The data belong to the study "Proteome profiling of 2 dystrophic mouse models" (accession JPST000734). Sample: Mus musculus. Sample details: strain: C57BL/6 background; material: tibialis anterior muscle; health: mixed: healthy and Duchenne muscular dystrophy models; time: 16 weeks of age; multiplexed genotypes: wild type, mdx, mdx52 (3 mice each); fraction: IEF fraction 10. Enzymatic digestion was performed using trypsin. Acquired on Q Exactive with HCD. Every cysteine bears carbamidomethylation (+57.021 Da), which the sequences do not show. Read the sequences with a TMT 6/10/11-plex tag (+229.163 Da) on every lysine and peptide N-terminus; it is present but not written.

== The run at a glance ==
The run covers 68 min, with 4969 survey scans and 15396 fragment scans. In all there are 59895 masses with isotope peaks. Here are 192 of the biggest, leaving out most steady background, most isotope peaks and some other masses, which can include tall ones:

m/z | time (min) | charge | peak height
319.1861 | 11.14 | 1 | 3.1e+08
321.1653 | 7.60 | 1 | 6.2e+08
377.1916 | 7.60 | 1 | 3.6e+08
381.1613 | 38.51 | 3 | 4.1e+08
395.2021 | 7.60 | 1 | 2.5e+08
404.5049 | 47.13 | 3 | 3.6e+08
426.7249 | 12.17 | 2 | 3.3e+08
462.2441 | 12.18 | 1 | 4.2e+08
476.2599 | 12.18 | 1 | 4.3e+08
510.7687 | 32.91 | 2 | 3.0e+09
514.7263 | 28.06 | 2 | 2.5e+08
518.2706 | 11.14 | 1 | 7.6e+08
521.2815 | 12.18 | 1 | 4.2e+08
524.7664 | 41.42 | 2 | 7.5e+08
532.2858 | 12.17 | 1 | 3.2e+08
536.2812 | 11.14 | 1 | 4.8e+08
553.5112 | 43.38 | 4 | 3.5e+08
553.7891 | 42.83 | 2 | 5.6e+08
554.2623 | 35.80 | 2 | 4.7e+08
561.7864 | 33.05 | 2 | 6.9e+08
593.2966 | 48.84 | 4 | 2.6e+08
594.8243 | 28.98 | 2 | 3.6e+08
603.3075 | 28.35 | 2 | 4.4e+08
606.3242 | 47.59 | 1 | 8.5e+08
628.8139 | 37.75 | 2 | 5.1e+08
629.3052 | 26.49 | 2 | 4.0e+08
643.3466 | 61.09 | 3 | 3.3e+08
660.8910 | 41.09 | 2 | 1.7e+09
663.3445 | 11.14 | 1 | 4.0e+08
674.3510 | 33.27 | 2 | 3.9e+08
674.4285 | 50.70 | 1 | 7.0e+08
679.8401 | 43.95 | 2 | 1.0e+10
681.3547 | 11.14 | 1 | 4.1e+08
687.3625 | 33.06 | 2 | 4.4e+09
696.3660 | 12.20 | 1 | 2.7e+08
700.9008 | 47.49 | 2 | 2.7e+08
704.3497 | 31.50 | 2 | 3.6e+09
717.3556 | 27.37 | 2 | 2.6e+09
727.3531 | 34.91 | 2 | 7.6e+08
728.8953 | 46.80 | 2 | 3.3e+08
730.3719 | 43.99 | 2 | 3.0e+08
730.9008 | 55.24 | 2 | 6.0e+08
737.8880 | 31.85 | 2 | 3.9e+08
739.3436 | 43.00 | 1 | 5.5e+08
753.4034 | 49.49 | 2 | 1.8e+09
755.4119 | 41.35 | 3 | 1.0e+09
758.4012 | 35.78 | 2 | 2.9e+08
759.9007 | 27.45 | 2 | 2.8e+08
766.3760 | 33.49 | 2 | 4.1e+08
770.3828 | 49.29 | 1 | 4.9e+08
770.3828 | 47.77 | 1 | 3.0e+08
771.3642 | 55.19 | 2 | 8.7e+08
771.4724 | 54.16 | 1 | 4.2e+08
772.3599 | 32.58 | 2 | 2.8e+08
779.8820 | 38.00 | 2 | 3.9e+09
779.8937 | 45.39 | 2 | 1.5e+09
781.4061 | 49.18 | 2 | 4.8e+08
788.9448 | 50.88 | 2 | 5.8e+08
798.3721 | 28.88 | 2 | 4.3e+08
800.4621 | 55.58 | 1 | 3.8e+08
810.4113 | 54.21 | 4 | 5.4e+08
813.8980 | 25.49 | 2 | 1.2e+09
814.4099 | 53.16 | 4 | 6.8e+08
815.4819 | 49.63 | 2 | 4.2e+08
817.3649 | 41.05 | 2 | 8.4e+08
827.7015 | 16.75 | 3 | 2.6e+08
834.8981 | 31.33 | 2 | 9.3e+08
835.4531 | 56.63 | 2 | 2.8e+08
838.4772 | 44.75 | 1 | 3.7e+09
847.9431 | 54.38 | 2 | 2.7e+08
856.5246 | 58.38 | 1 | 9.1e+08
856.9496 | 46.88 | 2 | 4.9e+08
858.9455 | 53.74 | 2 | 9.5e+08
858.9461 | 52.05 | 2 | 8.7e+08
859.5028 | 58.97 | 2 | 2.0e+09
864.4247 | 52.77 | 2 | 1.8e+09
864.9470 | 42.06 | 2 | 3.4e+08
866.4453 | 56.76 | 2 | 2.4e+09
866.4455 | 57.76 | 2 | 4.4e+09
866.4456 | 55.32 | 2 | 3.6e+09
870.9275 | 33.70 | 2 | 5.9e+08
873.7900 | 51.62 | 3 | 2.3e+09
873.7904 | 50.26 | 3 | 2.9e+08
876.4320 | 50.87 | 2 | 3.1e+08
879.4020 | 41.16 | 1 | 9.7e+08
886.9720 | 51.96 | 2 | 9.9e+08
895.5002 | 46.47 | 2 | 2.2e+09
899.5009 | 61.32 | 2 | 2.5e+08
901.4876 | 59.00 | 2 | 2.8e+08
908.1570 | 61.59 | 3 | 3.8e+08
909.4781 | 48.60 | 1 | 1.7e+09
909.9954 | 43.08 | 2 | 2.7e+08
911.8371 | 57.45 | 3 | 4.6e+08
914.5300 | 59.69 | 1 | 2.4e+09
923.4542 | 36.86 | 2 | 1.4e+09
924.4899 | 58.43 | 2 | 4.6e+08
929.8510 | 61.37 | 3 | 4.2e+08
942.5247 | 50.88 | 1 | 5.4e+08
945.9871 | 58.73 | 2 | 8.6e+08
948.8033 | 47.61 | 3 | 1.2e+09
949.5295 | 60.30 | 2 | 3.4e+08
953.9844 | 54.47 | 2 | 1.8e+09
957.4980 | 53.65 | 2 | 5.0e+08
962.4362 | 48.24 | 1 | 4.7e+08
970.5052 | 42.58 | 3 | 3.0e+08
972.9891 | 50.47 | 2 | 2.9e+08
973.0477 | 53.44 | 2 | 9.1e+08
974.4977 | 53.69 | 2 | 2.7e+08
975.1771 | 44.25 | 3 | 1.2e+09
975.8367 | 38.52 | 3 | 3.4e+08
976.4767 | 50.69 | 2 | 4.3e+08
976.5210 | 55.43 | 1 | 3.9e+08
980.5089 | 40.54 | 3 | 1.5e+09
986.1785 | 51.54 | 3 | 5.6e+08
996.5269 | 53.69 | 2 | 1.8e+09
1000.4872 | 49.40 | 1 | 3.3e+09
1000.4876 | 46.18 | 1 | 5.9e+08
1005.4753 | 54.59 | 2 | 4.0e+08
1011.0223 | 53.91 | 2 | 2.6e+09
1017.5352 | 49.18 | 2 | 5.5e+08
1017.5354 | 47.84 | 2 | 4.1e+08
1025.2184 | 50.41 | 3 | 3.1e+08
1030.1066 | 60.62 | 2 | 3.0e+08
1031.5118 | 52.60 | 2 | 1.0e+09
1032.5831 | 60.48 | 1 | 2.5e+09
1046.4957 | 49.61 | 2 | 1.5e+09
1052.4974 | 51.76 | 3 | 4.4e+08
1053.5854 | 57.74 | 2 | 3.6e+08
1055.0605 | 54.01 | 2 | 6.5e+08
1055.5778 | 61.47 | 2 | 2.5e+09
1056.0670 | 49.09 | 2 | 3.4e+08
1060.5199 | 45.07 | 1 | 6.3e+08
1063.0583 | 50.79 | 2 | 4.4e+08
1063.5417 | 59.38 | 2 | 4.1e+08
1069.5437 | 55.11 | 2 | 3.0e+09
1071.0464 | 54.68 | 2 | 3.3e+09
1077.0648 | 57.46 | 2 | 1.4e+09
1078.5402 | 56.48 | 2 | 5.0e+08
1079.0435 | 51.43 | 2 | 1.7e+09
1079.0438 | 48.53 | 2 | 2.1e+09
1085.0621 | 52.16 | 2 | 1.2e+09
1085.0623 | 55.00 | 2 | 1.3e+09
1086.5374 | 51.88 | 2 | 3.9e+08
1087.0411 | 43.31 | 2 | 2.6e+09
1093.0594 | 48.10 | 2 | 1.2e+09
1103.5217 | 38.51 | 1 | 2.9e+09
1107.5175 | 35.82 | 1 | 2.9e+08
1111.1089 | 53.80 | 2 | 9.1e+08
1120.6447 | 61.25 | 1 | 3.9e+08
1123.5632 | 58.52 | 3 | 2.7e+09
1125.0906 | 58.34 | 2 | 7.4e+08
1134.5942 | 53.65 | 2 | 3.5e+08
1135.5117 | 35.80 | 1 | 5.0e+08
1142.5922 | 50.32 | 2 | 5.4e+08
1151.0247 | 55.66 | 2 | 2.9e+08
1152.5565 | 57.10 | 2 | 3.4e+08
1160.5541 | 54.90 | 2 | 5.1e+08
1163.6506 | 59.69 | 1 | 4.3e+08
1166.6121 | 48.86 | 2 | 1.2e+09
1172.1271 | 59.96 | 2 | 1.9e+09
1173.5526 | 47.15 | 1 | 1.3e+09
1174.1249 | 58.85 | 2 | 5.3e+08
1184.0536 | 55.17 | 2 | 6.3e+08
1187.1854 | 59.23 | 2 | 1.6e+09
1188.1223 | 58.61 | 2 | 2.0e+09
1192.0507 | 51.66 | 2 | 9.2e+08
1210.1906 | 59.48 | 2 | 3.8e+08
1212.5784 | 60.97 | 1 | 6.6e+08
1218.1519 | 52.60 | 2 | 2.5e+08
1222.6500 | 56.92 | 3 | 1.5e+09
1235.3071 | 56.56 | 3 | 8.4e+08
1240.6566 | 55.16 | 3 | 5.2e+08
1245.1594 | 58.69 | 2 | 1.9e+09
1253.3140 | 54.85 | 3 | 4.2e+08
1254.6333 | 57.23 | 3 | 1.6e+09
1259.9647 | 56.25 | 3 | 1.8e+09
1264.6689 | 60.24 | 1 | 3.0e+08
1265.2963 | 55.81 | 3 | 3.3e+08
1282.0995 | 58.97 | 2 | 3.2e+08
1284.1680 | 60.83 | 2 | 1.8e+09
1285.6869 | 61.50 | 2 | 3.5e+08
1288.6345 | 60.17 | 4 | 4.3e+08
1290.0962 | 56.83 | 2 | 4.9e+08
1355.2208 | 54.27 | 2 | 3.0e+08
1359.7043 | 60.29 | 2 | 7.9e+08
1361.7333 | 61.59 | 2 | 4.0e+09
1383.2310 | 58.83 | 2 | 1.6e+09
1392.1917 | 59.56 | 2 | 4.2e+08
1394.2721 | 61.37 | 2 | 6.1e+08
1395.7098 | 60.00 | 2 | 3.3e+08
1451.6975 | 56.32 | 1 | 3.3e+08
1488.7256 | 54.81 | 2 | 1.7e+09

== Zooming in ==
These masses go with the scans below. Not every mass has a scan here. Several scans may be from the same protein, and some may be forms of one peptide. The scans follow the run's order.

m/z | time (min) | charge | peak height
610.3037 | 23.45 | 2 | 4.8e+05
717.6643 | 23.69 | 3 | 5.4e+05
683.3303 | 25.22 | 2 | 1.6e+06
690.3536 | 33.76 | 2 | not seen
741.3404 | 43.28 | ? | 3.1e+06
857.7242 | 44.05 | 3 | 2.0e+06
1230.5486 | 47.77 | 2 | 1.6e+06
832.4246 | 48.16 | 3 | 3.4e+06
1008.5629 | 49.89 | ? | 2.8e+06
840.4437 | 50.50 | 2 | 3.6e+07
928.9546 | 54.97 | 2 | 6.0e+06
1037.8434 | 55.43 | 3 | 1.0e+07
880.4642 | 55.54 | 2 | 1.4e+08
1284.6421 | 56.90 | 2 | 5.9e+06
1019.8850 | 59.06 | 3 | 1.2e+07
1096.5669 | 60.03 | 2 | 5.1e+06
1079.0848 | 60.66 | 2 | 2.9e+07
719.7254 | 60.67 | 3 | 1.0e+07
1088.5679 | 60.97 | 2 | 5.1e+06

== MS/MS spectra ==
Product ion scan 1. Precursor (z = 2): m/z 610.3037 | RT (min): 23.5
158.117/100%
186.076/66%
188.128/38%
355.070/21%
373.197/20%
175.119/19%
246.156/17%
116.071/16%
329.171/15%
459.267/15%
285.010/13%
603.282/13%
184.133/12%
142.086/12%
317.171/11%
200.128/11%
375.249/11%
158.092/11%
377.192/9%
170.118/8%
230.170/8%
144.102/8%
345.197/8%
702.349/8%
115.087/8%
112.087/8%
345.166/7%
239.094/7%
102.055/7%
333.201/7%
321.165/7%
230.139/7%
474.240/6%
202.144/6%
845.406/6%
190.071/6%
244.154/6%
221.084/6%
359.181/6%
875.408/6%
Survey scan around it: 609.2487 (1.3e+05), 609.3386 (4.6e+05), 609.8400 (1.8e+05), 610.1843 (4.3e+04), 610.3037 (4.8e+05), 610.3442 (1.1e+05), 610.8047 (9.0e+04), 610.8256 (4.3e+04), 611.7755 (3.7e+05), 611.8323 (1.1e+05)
Suggested sequence: DEEVE[Methyl]EAR
Estimated confidence: 0.85
Also possible: DEEVEE[Methyl]AR - 0.05
Protein: Unconventional myosin-XVIIIa (Myo18a, Q9JMH9)
Fragment matches (best match):
| m/z | ion |
|---|---|
| 102.055 | imm E |
| 112.087 | imm R-NH3 |
| 158.092 | y1-NH3 |
| 175.119 | y1 |
| 230.170 | tag ion |
| 246.156 | y2 |
| 345.197 | b1 |
| 474.240 | b2 |
| 603.282 | b3 |
| 702.349 | b4 |
| 845.406 | b5 |
| 875.408 | y7 |

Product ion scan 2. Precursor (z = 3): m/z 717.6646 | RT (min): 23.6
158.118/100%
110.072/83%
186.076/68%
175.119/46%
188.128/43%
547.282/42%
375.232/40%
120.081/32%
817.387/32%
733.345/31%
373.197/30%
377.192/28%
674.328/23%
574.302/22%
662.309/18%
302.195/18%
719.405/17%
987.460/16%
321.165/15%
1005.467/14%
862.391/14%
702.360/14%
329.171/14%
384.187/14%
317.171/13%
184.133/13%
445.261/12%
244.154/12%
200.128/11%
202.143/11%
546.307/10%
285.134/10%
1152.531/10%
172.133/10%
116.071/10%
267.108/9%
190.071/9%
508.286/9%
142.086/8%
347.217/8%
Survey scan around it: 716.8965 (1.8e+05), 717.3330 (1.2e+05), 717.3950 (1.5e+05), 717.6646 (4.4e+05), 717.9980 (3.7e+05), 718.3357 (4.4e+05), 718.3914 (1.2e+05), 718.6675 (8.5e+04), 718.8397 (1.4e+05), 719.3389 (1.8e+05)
Suggested sequence: SQEQDTSFHEAN[Deamidated]GDTVR
Estimated confidence: 0.99
Also possible: -
Protein: Serine/threonine/tyrosine-interacting-like protein 2 (Styxl2, Q148W8)
Fragment matches:
| m/z | ion |
|---|---|
| 110.072 | imm H |
| 120.081 | imm F |
| 175.119 | y1 |
| 267.108 | internal HE |
| 285.134 | internal FH |
| 375.232 | y3 |
| 445.261 | b2 |
| 546.307 | a3 |
| 547.282 | y5 |
| 574.302 | b3 |
| 662.309 | y6 |
| 702.360 | b4 |
| 733.345 | y7 |
| 817.387 | b5 |
| 862.391 | y8 |
| 987.460 | b7-H2O |
| 1005.467 | b7 |
| 1152.531 | b8 |

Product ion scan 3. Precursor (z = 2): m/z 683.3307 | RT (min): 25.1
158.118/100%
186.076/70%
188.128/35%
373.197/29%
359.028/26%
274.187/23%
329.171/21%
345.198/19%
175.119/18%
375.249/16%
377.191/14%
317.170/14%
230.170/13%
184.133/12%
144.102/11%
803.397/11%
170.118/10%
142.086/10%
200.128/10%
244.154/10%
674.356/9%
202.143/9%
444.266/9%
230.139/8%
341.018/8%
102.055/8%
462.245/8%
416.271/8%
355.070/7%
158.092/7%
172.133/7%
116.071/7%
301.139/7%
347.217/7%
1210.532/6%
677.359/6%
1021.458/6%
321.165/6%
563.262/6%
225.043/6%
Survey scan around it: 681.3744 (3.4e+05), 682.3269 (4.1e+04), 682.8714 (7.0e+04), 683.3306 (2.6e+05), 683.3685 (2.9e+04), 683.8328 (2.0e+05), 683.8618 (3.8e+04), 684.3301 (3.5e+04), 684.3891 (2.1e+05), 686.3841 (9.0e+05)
Suggested sequence: DVTEECEVR
Estimated confidence: 0.99
Also possible: -
Protein: Myomesin 2 (Myom2, Q14BI5)
Fragment matches:
| m/z | ion |
|---|---|
| 102.055 | imm E |
| 158.092 | y1-NH3 |
| 175.119 | y1 |
| 230.170 | tag ion |
| 274.187 | y2 |
| 345.198 | b1 |
| 416.271 | a2 |
| 444.266 | b2 |
| 563.262 | y4 |
| 674.356 | b4 |
| 803.397 | b5 |
| 1021.458 | y8 |

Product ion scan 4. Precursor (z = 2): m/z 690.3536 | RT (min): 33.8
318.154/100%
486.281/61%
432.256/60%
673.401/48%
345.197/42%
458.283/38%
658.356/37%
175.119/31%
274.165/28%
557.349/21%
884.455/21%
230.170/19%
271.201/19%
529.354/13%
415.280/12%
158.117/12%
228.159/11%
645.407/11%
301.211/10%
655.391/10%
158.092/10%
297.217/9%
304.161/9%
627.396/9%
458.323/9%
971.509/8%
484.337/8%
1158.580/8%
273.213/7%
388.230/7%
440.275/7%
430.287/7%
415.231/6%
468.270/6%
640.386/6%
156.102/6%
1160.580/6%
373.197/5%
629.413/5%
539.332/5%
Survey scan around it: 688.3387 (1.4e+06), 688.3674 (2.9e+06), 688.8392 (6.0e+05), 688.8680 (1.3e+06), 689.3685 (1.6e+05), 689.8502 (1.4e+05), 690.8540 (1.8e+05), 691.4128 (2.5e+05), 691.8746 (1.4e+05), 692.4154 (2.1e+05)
Suggested sequence: DLVM[Oxidation]EDTGVR
Estimated confidence: 0.98
Also possible: -
Protein: Nucleolar GTP-binding protein 2 (Gnl2, Q99LH1)
Fragment matches:
| m/z | ion |
|---|---|
| 158.092 | y1-NH3 |
| 175.119 | y1 |
| 230.170 | tag ion |
| 345.197 | b1 |
| 415.231 | y4-NH3 |
| 430.287 | a2 |
| 432.256 | y4 |
| 458.283 | b2 |
| 529.354 | a3 |
| 557.349 | b3 |
| 640.386 | b4-CH4SO |
| 658.356 | precursor-CH4SO²⁺ |
| 884.455 | b6-CH4SO |
| 971.509 | y9-CH4SO |

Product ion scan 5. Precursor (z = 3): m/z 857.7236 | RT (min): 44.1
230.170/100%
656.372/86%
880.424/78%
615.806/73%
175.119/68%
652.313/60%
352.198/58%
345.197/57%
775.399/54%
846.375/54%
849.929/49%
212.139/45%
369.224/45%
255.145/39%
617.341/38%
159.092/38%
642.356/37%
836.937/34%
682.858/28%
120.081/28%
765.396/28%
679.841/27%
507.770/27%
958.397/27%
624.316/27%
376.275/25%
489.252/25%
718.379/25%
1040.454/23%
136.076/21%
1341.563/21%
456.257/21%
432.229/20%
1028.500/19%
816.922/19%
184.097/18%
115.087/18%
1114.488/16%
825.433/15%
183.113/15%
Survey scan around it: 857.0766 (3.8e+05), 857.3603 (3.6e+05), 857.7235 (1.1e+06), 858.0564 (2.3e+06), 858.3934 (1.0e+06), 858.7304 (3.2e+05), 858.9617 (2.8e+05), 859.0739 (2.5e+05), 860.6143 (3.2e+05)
Suggested sequence: DSGYIDCWDSERSDSLSPPR
Estimated confidence: 0.99
Also possible: -
Protein: LIM and calponin homology domains 1 (Limch1, A0A571BG24)
Fragment matches:
| m/z | ion |
|---|---|
| 136.076 | imm Y |
| 159.092 | imm W |
| 175.119 | y1 |
| 230.170 | tag ion |
| 255.145 | y2-NH3 |
| 345.197 | b1 |
| 352.198 | y3-NH3 |
| 369.224 | y3 |
| 432.229 | b2 |
| 456.257 | y4 |
| 489.252 | b3 |
| 507.770 | y9²⁺ |
| 615.806 | y11²⁺ |
| 624.316 | a4 |
| 652.313 | b4 |
| 656.372 | y6 |
| 765.396 | b5 |
| 846.375 | y14²⁺ |
| 880.424 | b6 |
| 958.397 | b14²⁺ |
| 1040.454 | b7 |
| 1341.563 | b9 |

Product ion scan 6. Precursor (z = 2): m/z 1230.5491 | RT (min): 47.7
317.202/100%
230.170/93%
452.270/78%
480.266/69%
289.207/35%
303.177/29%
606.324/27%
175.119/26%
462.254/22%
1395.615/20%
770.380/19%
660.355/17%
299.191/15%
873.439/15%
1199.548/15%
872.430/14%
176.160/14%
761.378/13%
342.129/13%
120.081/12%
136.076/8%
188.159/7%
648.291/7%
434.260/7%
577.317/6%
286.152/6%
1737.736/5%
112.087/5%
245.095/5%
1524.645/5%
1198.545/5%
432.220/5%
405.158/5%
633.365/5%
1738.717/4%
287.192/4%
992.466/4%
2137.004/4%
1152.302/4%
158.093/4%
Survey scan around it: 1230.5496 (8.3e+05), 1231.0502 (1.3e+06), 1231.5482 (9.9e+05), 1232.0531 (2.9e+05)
Suggested sequence: SYPM[Oxidation]PDEPFCTELSEEQR
Estimated confidence: 0.99
Also possible: -
Protein: Cytochrome c oxidase subunit 4 isoform 2, mitochondrial (Cox4i2, Q91W29)
Fragment matches:
| m/z | ion |
|---|---|
| 112.087 | imm R-NH3 |
| 120.081 | imm F |
| 136.076 | imm Y |
| 158.093 | y1-NH3 |
| 175.119 | y1 |
| 230.170 | tag ion |
| 245.095 | internal PM[Oxidation] |
| 286.152 | y2-NH3 |
| 289.207 | a1 |
| 303.177 | y2 |
| 317.202 | b1 |
| 342.129 | internal PDE |
| 405.158 | internal PFC |
| 432.220 | y3 |
| 452.270 | a2 |
| 462.254 | b2-H2O |
| 480.266 | b2 |
| 577.317 | b3 |
| 648.291 | y5 |
| 660.355 | b4-CH4SO |
| 761.378 | y6 |
| 872.430 | b6-CH4SO |
| 873.439 | b6-CH4SO+i |
| 1198.545 | precursor-CH4SO²⁺ |
| 1395.615 | y11 |

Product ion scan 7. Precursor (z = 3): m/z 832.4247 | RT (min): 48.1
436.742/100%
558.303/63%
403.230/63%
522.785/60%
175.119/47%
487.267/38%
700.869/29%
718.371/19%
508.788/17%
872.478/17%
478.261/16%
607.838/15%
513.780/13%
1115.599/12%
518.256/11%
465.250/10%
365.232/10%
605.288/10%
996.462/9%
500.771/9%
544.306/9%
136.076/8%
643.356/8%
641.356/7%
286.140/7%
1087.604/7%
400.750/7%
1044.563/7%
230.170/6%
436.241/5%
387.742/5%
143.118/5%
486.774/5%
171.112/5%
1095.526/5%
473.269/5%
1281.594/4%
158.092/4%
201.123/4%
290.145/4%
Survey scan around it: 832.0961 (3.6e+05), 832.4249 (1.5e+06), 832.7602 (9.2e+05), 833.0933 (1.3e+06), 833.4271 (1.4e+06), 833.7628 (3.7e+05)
Suggested sequence: RGTGGVDTAAVADVYDISN[Deamidated]IDR
Estimated confidence: 0.99
Also possible: -
Protein: Creatine kinase S-type, mitochondrial (Ckmt2, Q6P8J7)
Fragment matches:
| m/z | ion |
|---|---|
| 136.076 | imm Y |
| 143.118 | internal AV-CO |
| 158.092 | y1-NH3 |
| 171.112 | internal AV |
| 175.119 | y1 |
| 201.123 | internal IS |
| 230.170 | tag ion |
| 286.140 | internal VAD |
| 290.145 | y2 |
| 403.230 | y3 |
| 436.742 | b7²⁺ |
| 478.261 | b8-H2O²⁺ |
| 487.267 | b8²⁺ |
| 513.780 | b9-H2O²⁺ |
| 518.256 | y4 |
| 522.785 | b9²⁺ |
| 558.303 | b10²⁺ |
| 605.288 | y5 |
| 607.838 | b11²⁺ |
| 641.356 | b5-NH3 |
| 643.356 | b12²⁺ |
| 700.869 | b13²⁺ |
| 718.371 | y6 |
| 872.478 | b7 |
| 996.462 | y8 |
| 1044.563 | b9 |
| 1087.604 | a10 |
| 1095.526 | y9 |
| 1115.599 | b10 |
| 1281.594 | y11 |

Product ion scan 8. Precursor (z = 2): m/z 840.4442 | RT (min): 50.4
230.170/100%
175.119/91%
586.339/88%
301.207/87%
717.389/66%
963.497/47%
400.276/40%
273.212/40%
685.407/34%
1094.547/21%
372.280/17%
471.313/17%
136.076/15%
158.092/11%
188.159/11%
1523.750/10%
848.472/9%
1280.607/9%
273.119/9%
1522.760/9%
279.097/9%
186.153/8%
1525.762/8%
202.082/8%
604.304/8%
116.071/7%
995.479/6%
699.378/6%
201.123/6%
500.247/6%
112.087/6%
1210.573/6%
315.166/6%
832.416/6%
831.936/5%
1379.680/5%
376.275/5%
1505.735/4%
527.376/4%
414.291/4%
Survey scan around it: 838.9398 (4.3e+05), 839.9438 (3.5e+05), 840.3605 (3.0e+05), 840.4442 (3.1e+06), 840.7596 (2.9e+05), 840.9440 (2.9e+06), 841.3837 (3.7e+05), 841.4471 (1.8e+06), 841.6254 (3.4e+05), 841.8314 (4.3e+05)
Suggested sequence: AVADVYDISNIDR
Estimated confidence: 0.99
Also possible: -
Protein: Creatine kinase S-type, mitochondrial (Ckmt2, Q6P8J7)
Fragment matches:
| m/z | ion |
|---|---|
| 112.087 | imm R-NH3 |
| 136.076 | imm Y |
| 158.092 | y1-NH3 |
| 175.119 | y1 |
| 201.123 | internal IS |
| 202.082 | internal SN |
| 230.170 | tag ion |
| 273.119 | y2-NH3 |
| 273.212 | a1 |
| 279.097 | internal YD |
| 301.207 | b1 |
| 315.166 | internal ISN |
| 372.280 | a2 |
| 400.276 | b2 |
| 471.313 | b3 |
| 500.247 | y4-NH3 |
| 586.339 | b4 |
| 604.304 | y5 |
| 685.407 | b5 |
| 699.378 | y6-H2O |
| 717.389 | y6 |
| 831.936 | precursor-NH3²⁺ |
| 832.416 | y7 |
| 848.472 | b6 |
| 963.497 | b7 |
| 995.479 | y8 |
| 1094.547 | y9 |
| 1280.607 | y11 |
| 1379.680 | y12 |

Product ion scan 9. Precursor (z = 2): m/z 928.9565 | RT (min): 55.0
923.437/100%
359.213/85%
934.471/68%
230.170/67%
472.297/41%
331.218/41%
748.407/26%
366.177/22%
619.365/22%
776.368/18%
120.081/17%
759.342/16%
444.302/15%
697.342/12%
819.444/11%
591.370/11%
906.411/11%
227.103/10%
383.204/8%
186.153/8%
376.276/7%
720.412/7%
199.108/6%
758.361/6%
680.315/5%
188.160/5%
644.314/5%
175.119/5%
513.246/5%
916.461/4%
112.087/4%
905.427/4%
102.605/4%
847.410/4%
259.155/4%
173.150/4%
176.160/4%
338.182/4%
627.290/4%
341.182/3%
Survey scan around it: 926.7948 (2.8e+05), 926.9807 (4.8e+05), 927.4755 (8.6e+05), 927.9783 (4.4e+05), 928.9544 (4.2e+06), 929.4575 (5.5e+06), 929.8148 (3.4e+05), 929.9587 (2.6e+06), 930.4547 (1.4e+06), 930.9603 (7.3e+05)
Suggested sequence: ELFEADPERFNNF
Estimated confidence: 0.99
Also possible: -
Protein: Glucose-6-phosphate isomerase (Gpi, P06745)
Fragment matches:
| m/z | ion |
|---|---|
| 112.087 | imm R-NH3 |
| 120.081 | imm F |
| 199.108 | internal PE-CO |
| 227.103 | internal PE |
| 230.170 | tag ion |
| 331.218 | a1 |
| 359.213 | b1 |
| 383.204 | internal PER |
| 444.302 | a2 |
| 472.297 | b2 |
| 591.370 | a3 |
| 619.365 | b3 |
| 644.314 | internal PERFN |
| 680.315 | y5-NH3 |
| 697.342 | y5 |
| 720.412 | a4 |
| 748.407 | b4 |
| 758.361 | internal PERFNN |
| 819.444 | b5 |
| 905.427 | y7-H2O |
| 906.411 | y7-NH3 |
| 916.461 | b6-H2O |
| 923.437 | y7 |
| 934.471 | b6 |

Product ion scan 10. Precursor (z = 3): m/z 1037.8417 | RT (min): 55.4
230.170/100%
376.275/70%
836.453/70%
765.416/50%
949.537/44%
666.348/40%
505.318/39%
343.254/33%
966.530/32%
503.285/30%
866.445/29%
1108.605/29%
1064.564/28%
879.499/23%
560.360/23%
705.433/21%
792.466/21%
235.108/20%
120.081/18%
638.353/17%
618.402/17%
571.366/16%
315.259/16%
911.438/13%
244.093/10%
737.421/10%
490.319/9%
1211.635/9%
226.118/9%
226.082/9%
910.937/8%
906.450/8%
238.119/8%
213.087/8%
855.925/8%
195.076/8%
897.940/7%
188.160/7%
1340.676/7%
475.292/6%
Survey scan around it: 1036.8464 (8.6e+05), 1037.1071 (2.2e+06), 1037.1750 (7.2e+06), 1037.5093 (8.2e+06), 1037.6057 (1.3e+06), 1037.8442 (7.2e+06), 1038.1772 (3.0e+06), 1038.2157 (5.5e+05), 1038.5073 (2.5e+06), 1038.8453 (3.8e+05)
Suggested sequence: LCYVALDFEQEM[Oxidation]ATAASSSSLEKS
Estimated confidence: 0.99
Also possible: -
Protein: Actin, cytoplasmic 2 (Actg1, P63260) (or a close relative)
Fragment matches:
| m/z | ion |
|---|---|
| 120.081 | imm F |
| 230.170 | tag ion |
| 315.259 | a1 |
| 343.254 | b1 |
| 475.292 | a2 |
| 503.285 | b2 |
| 638.353 | a3 |
| 666.348 | b3 |
| 705.433 | y4 |
| 737.421 | a4 |
| 765.416 | b4 |
| 792.466 | y5 |
| 836.453 | b5 |
| 879.499 | y6 |
| 949.537 | b6 |
| 966.530 | y7 |
| 1064.564 | b7 |
| 1211.635 | b8 |
| 1340.676 | b9 |

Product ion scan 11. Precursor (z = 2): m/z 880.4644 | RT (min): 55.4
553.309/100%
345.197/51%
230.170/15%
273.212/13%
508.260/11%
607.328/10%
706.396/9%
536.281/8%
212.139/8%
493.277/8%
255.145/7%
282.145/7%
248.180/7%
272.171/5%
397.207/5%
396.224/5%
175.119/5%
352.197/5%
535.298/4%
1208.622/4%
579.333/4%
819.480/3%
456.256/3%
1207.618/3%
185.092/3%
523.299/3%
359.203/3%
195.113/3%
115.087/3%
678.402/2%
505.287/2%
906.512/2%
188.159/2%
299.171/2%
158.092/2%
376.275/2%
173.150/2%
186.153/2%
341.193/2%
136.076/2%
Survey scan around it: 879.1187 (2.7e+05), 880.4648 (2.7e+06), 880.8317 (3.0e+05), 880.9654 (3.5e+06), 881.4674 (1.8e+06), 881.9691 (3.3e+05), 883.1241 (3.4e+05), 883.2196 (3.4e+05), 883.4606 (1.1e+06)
Suggested sequence: N[Deamidated]YVVLSWDPPSPR
Estimated confidence: 0.99
Also possible: -
Protein: Myomesin 2 (Myom2, Q14BI5)
Fragment matches:
| m/z | ion |
|---|---|
| 136.076 | imm Y |
| 158.092 | y1-NH3 |
| 175.119 | y1 |
| 185.092 | internal PS |
| 195.113 | internal PP |
| 230.170 | tag ion |
| 255.145 | y2-NH3 |
| 272.171 | y2 |
| 282.145 | internal PPS |
| 341.193 | y3-H2O |
| 345.197 | b1 |
| 359.203 | y3 |
| 456.256 | y4 |
| 508.260 | b2 |
| 535.298 | y5-H2O |
| 536.281 | y5-NH3 |
| 553.309 | y5 |
| 579.333 | a3 |
| 607.328 | b3 |
| 678.402 | a4 |
| 706.396 | b4 |
| 819.480 | b5 |
| 906.512 | b6 |
| 1207.618 | b8 |
| 1208.622 | b8+i |

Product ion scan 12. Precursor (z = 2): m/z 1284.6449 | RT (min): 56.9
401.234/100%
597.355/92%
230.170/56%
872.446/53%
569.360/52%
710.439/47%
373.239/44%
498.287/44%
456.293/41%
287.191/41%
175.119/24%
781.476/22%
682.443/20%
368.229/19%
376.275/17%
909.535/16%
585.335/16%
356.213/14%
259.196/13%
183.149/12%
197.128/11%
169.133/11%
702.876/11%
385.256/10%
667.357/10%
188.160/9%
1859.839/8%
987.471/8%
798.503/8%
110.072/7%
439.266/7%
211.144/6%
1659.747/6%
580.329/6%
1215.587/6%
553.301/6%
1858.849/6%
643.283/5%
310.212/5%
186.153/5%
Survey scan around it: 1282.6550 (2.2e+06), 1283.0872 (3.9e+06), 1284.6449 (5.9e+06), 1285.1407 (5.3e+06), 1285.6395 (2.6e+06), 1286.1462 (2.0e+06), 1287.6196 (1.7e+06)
Suggested sequence: GNPVIAQWEEVEDASEEAPLR
Estimated confidence: 0.99
Also possible: -
Protein: a variant or close relative of Sarcalumenin (Srl, Q7TQ48)
Fragment matches:
| m/z | ion |
|---|---|
| 169.133 | internal PV-CO |
| 175.119 | y1 |
| 183.149 | internal PL-CO |
| 197.128 | internal PV |
| 211.144 | internal PL |
| 230.170 | tag ion |
| 259.196 | a1 |
| 287.191 | b1 |
| 310.212 | internal PVI |
| 368.229 | y3-NH3 |
| 373.239 | a2 |
| 385.256 | y3 |
| 401.234 | b2 |
| 439.266 | y4-NH3 |
| 456.293 | y4 |
| 498.287 | b3 |
| 569.360 | a4 |
| 580.329 | b4-NH3 |
| 585.335 | y5 |
| 597.355 | b4 |
| 682.443 | a5 |
| 710.439 | b5 |
| 781.476 | b6 |
| 872.446 | y8 |
| 909.535 | b7 |
| 987.471 | y9 |
| 1215.587 | y11 |
| 1659.747 | y14 |
| 1858.849 | y16 |
| 1859.839 | y16+i |

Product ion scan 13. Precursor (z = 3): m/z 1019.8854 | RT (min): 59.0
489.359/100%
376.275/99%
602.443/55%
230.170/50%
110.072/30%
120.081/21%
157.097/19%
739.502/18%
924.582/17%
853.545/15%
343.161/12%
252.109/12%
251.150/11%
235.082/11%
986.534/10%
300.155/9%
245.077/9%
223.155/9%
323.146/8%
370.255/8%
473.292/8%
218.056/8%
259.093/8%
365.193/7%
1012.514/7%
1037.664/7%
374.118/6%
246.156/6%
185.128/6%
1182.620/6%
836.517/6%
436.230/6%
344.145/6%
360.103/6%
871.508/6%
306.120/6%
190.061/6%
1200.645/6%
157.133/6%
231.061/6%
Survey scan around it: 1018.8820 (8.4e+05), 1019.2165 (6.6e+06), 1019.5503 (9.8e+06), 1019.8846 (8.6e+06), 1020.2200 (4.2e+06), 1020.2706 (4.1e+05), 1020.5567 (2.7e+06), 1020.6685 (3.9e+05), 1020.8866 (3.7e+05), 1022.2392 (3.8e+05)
Suggested sequence: DVDKDGLLDDEEFALANHLIK
Estimated confidence: 0.90
Also possible: -
Protein: EH domain-containing protein 1 (Ehd1, Q9WVK4)
Fragment matches:
| m/z | ion |
|---|---|
| 110.072 | imm H |
| 120.081 | imm F |
| 157.133 | internal AL-CO |
| 185.128 | internal AL |
| 223.155 | internal HL-CO |
| 230.170 | tag ion |
| 231.061 | internal DD |
| 245.077 | internal DE |
| 251.150 | internal HL |
| 252.109 | internal NH |
| 259.093 | internal EE |
| 323.146 | internal ANH |
| 344.145 | internal LDD |
| 360.103 | internal DDE |
| 365.193 | internal NHL |
| 370.255 | y4²⁺ |
| 374.118 | internal DEE |
| 376.275 | y1 |
| 436.230 | internal LANH |
| 473.292 | internal DK |
| 489.359 | y2 |
| 602.443 | y3 |
| 739.502 | y4 |
| 836.517 | y5-NH3 |
| 853.545 | y5 |
| 924.582 | y6 |
| 1037.664 | y7 |

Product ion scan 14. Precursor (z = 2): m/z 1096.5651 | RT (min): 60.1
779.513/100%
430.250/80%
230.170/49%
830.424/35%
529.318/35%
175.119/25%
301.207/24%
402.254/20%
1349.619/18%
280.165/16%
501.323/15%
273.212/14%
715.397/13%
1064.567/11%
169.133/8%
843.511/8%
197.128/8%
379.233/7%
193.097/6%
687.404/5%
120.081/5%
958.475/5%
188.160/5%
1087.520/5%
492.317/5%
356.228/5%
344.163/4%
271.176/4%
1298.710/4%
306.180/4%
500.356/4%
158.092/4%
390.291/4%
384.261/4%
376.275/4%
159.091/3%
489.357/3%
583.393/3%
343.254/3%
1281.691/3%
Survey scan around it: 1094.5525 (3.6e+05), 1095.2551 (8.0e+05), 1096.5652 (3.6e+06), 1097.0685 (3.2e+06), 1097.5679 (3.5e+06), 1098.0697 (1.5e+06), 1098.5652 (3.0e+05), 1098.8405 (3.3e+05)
Suggested sequence: AEVWDQEFDPVM[Oxidation]VILR
Estimated confidence: 0.99
Also possible: -
Protein: E3 ubiquitin-protein ligase UBR3 (Ubr3, Q5U430)
Fragment matches:
| m/z | ion |
|---|---|
| 120.081 | imm F |
| 158.092 | y1-NH3 |
| 159.091 | imm W |
| 169.133 | internal PV-CO |
| 175.119 | y1 |
| 197.128 | internal PV |
| 230.170 | tag ion |
| 271.176 | y2-NH3 |
| 273.212 | a1 |
| 301.207 | b1 |
| 344.163 | internal PVM[Oxidation] |
| 384.261 | y3-NH3 |
| 402.254 | a2 |
| 430.250 | b2 |
| 500.356 | y4 |
| 501.323 | a3 |
| 529.318 | b3 |
| 583.393 | y5-CH4SO |
| 687.404 | a4 |
| 715.397 | b4 |
| 779.513 | y7-CH4SO |
| 830.424 | b5 |
| 843.511 | y7 |
| 958.475 | b6 |
| 1064.567 | precursor-CH4SO²⁺ |
| 1087.520 | b7 |
| 1298.710 | y11-CH4SO |
| 1349.619 | b9 |

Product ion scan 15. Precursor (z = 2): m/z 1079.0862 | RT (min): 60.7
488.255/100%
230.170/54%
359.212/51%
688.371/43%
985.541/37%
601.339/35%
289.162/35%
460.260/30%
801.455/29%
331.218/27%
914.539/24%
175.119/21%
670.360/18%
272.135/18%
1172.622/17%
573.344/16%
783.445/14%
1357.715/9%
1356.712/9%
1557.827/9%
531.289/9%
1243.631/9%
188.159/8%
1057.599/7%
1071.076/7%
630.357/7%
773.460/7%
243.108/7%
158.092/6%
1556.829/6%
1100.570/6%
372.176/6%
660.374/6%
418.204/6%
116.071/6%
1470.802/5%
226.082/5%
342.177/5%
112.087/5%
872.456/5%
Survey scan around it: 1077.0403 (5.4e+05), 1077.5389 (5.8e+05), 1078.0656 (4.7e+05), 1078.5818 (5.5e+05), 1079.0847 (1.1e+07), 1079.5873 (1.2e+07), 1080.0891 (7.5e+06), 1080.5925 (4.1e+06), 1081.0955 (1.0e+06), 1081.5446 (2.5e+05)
Suggested sequence: EEISLLE[Methyl]DLNQVIENR
Estimated confidence: 0.90
Also possible: -
Protein: Sarcalumenin (Srl, Q7TQ48)
Fragment matches:
| m/z | ion |
|---|---|
| 112.087 | imm R-NH3 |
| 158.092 | y1-NH3 |
| 175.119 | y1 |
| 230.170 | tag ion |
| 243.108 | internal NQ |
| 272.135 | y2-NH3 |
| 289.162 | y2 |
| 331.218 | a1 |
| 342.177 | internal NQV |
| 359.212 | b1 |
| 372.176 | internal LE[Methyl]D |
| 418.204 | y3 |
| 460.260 | a2 |
| 488.255 | b2 |
| 531.289 | y4 |
| 573.344 | a3 |
| 601.339 | b3 |
| 630.357 | y5 |
| 660.374 | a4 |
| 670.360 | b4-H2O |
| 688.371 | b4 |
| 773.460 | a5 |
| 783.445 | b5-H2O |
| 801.455 | b5 |
| 872.456 | y7 |
| 914.539 | b6 |
| 985.541 | y8 |
| 1057.599 | b7 |
| 1100.570 | y9 |
| 1172.622 | b8 |
| 1243.631 | y10 |
| 1356.712 | y11 |
| 1357.715 | y11+i |
| 1556.829 | y13 |
| 1557.827 | y13+i |

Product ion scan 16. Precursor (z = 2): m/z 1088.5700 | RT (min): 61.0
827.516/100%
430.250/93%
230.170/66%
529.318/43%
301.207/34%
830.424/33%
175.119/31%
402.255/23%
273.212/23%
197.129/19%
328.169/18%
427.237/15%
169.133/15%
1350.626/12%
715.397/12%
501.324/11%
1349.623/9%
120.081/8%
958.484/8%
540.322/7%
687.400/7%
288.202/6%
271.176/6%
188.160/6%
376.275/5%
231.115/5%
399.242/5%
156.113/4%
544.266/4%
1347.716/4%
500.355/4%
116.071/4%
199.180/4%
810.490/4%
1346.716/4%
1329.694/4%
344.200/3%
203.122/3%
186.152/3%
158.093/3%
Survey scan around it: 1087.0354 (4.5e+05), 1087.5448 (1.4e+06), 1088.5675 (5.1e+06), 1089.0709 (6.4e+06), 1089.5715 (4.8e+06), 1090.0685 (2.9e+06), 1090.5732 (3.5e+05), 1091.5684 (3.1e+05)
Against scan 14, this peptide measures about 15.99 Da lighter. Shared peaks include scan 14's b2, b3, b4, b5, b6, b9, y1 and y4. Moved by the same mass: that scan's y7 to 827.516.
Suggested sequence: AEVWDQEFDPVMVILR
Estimated confidence: 0.99
Also possible: -
Protein: E3 ubiquitin-protein ligase UBR3 (Ubr3, Q5U430)
Fragment matches:
| m/z | ion |
|---|---|
| 120.081 | imm F |
| 158.093 | y1-NH3 |
| 169.133 | internal PV-CO |
| 175.119 | y1 |
| 197.129 | internal PV |
| 203.122 | internal VM-CO |
| 230.170 | tag ion |
| 231.115 | internal VM |
| 271.176 | y2-NH3 |
| 273.212 | a1 |
| 288.202 | y2 |
| 301.207 | b1 |
| 328.169 | internal PVM |
| 344.200 | internal MVI |
| 402.255 | a2 |
| 427.237 | internal PVMV |
| 430.250 | b2 |
| 500.355 | y4 |
| 501.324 | a3 |
| 529.318 | b3 |
| 540.322 | internal PVMVI |
| 687.400 | a4 |
| 715.397 | b4 |
| 810.490 | y7-NH3 |
| 827.516 | y7 |
| 830.424 | b5 |
| 958.484 | b6 |
| 1329.694 | y11-NH3 |
| 1346.716 | y11 |
| 1347.716 | y11+i |
| 1349.623 | b9 |
| 1350.626 | b9+i |

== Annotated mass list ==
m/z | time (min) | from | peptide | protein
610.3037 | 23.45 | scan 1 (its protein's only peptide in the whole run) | DEEVE[Methyl]EAR (site uncertain) | Myo18a (rests on one peptide)
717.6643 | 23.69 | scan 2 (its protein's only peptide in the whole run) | SQEQDTSFHEAN[Deamidated]GDTVR | Styxl2 (rests on one peptide)
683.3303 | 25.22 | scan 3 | DVTEECEVR | Myom2
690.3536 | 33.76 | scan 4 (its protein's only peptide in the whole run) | DLVM[Oxidation]EDTGVR | Gnl2 (rests on one peptide)
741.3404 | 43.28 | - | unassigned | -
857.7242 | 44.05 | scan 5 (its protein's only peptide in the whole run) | DSGYIDCWDSERSDSLSPPR | Limch1 (rests on one peptide)
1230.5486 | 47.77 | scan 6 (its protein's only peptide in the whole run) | SYPM[Oxidation]PDEPFCTELSEEQR | Cox4i2 (rests on one peptide)
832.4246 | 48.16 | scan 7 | RGTGGVDTAAVADVYDISN[Deamidated]IDR | Ckmt2
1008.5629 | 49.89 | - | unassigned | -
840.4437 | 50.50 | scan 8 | AVADVYDISNIDR | Ckmt2
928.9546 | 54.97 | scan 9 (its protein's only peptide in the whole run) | ELFEADPERFNNF | Gpi (rests on one peptide)
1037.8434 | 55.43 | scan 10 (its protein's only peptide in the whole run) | LCYVALDFEQEM[Oxidation]ATAASSSSLEKS | Actg1 (or a close relative) (rests on one peptide)
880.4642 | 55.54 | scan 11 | N[Deamidated]YVVLSWDPPSPR | Myom2
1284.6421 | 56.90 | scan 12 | GNPVIAQWEEVEDASEEAPLR | a variant or close relative of Srl
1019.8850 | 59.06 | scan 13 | DVDKDGLLDDEEFALANHLIK | Ehd1
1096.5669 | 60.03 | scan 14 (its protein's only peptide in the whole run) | AEVWDQEFDPVM[Oxidation]VILR | Ubr3 (rests on one peptide)
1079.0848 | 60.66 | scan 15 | EEISLLE[Methyl]DLNQVIENR | Srl
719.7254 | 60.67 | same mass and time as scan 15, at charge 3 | EEISLLE[Methyl]DLNQVIENR | Srl
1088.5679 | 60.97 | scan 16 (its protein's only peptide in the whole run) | AEVWDQEFDPVMVILR | Ubr3 (rests on one peptide)

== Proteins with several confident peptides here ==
- Scans 3 and 11: 2 peptides of Myomesin 2 (Myom2, Q14BI5). These scans cover residues 525-537 and 1139-1147 of its 1463 residues.
- Scans 7 and 8: 2 peptides of Creatine kinase S-type, mitochondrial (Ckmt2, Q6P8J7). These scans cover residues 354-375 of its 419 residues.
- Scans 12 and 15: 2 peptides of Sarcalumenin (Srl, Q7TQ48) or of its close relatives.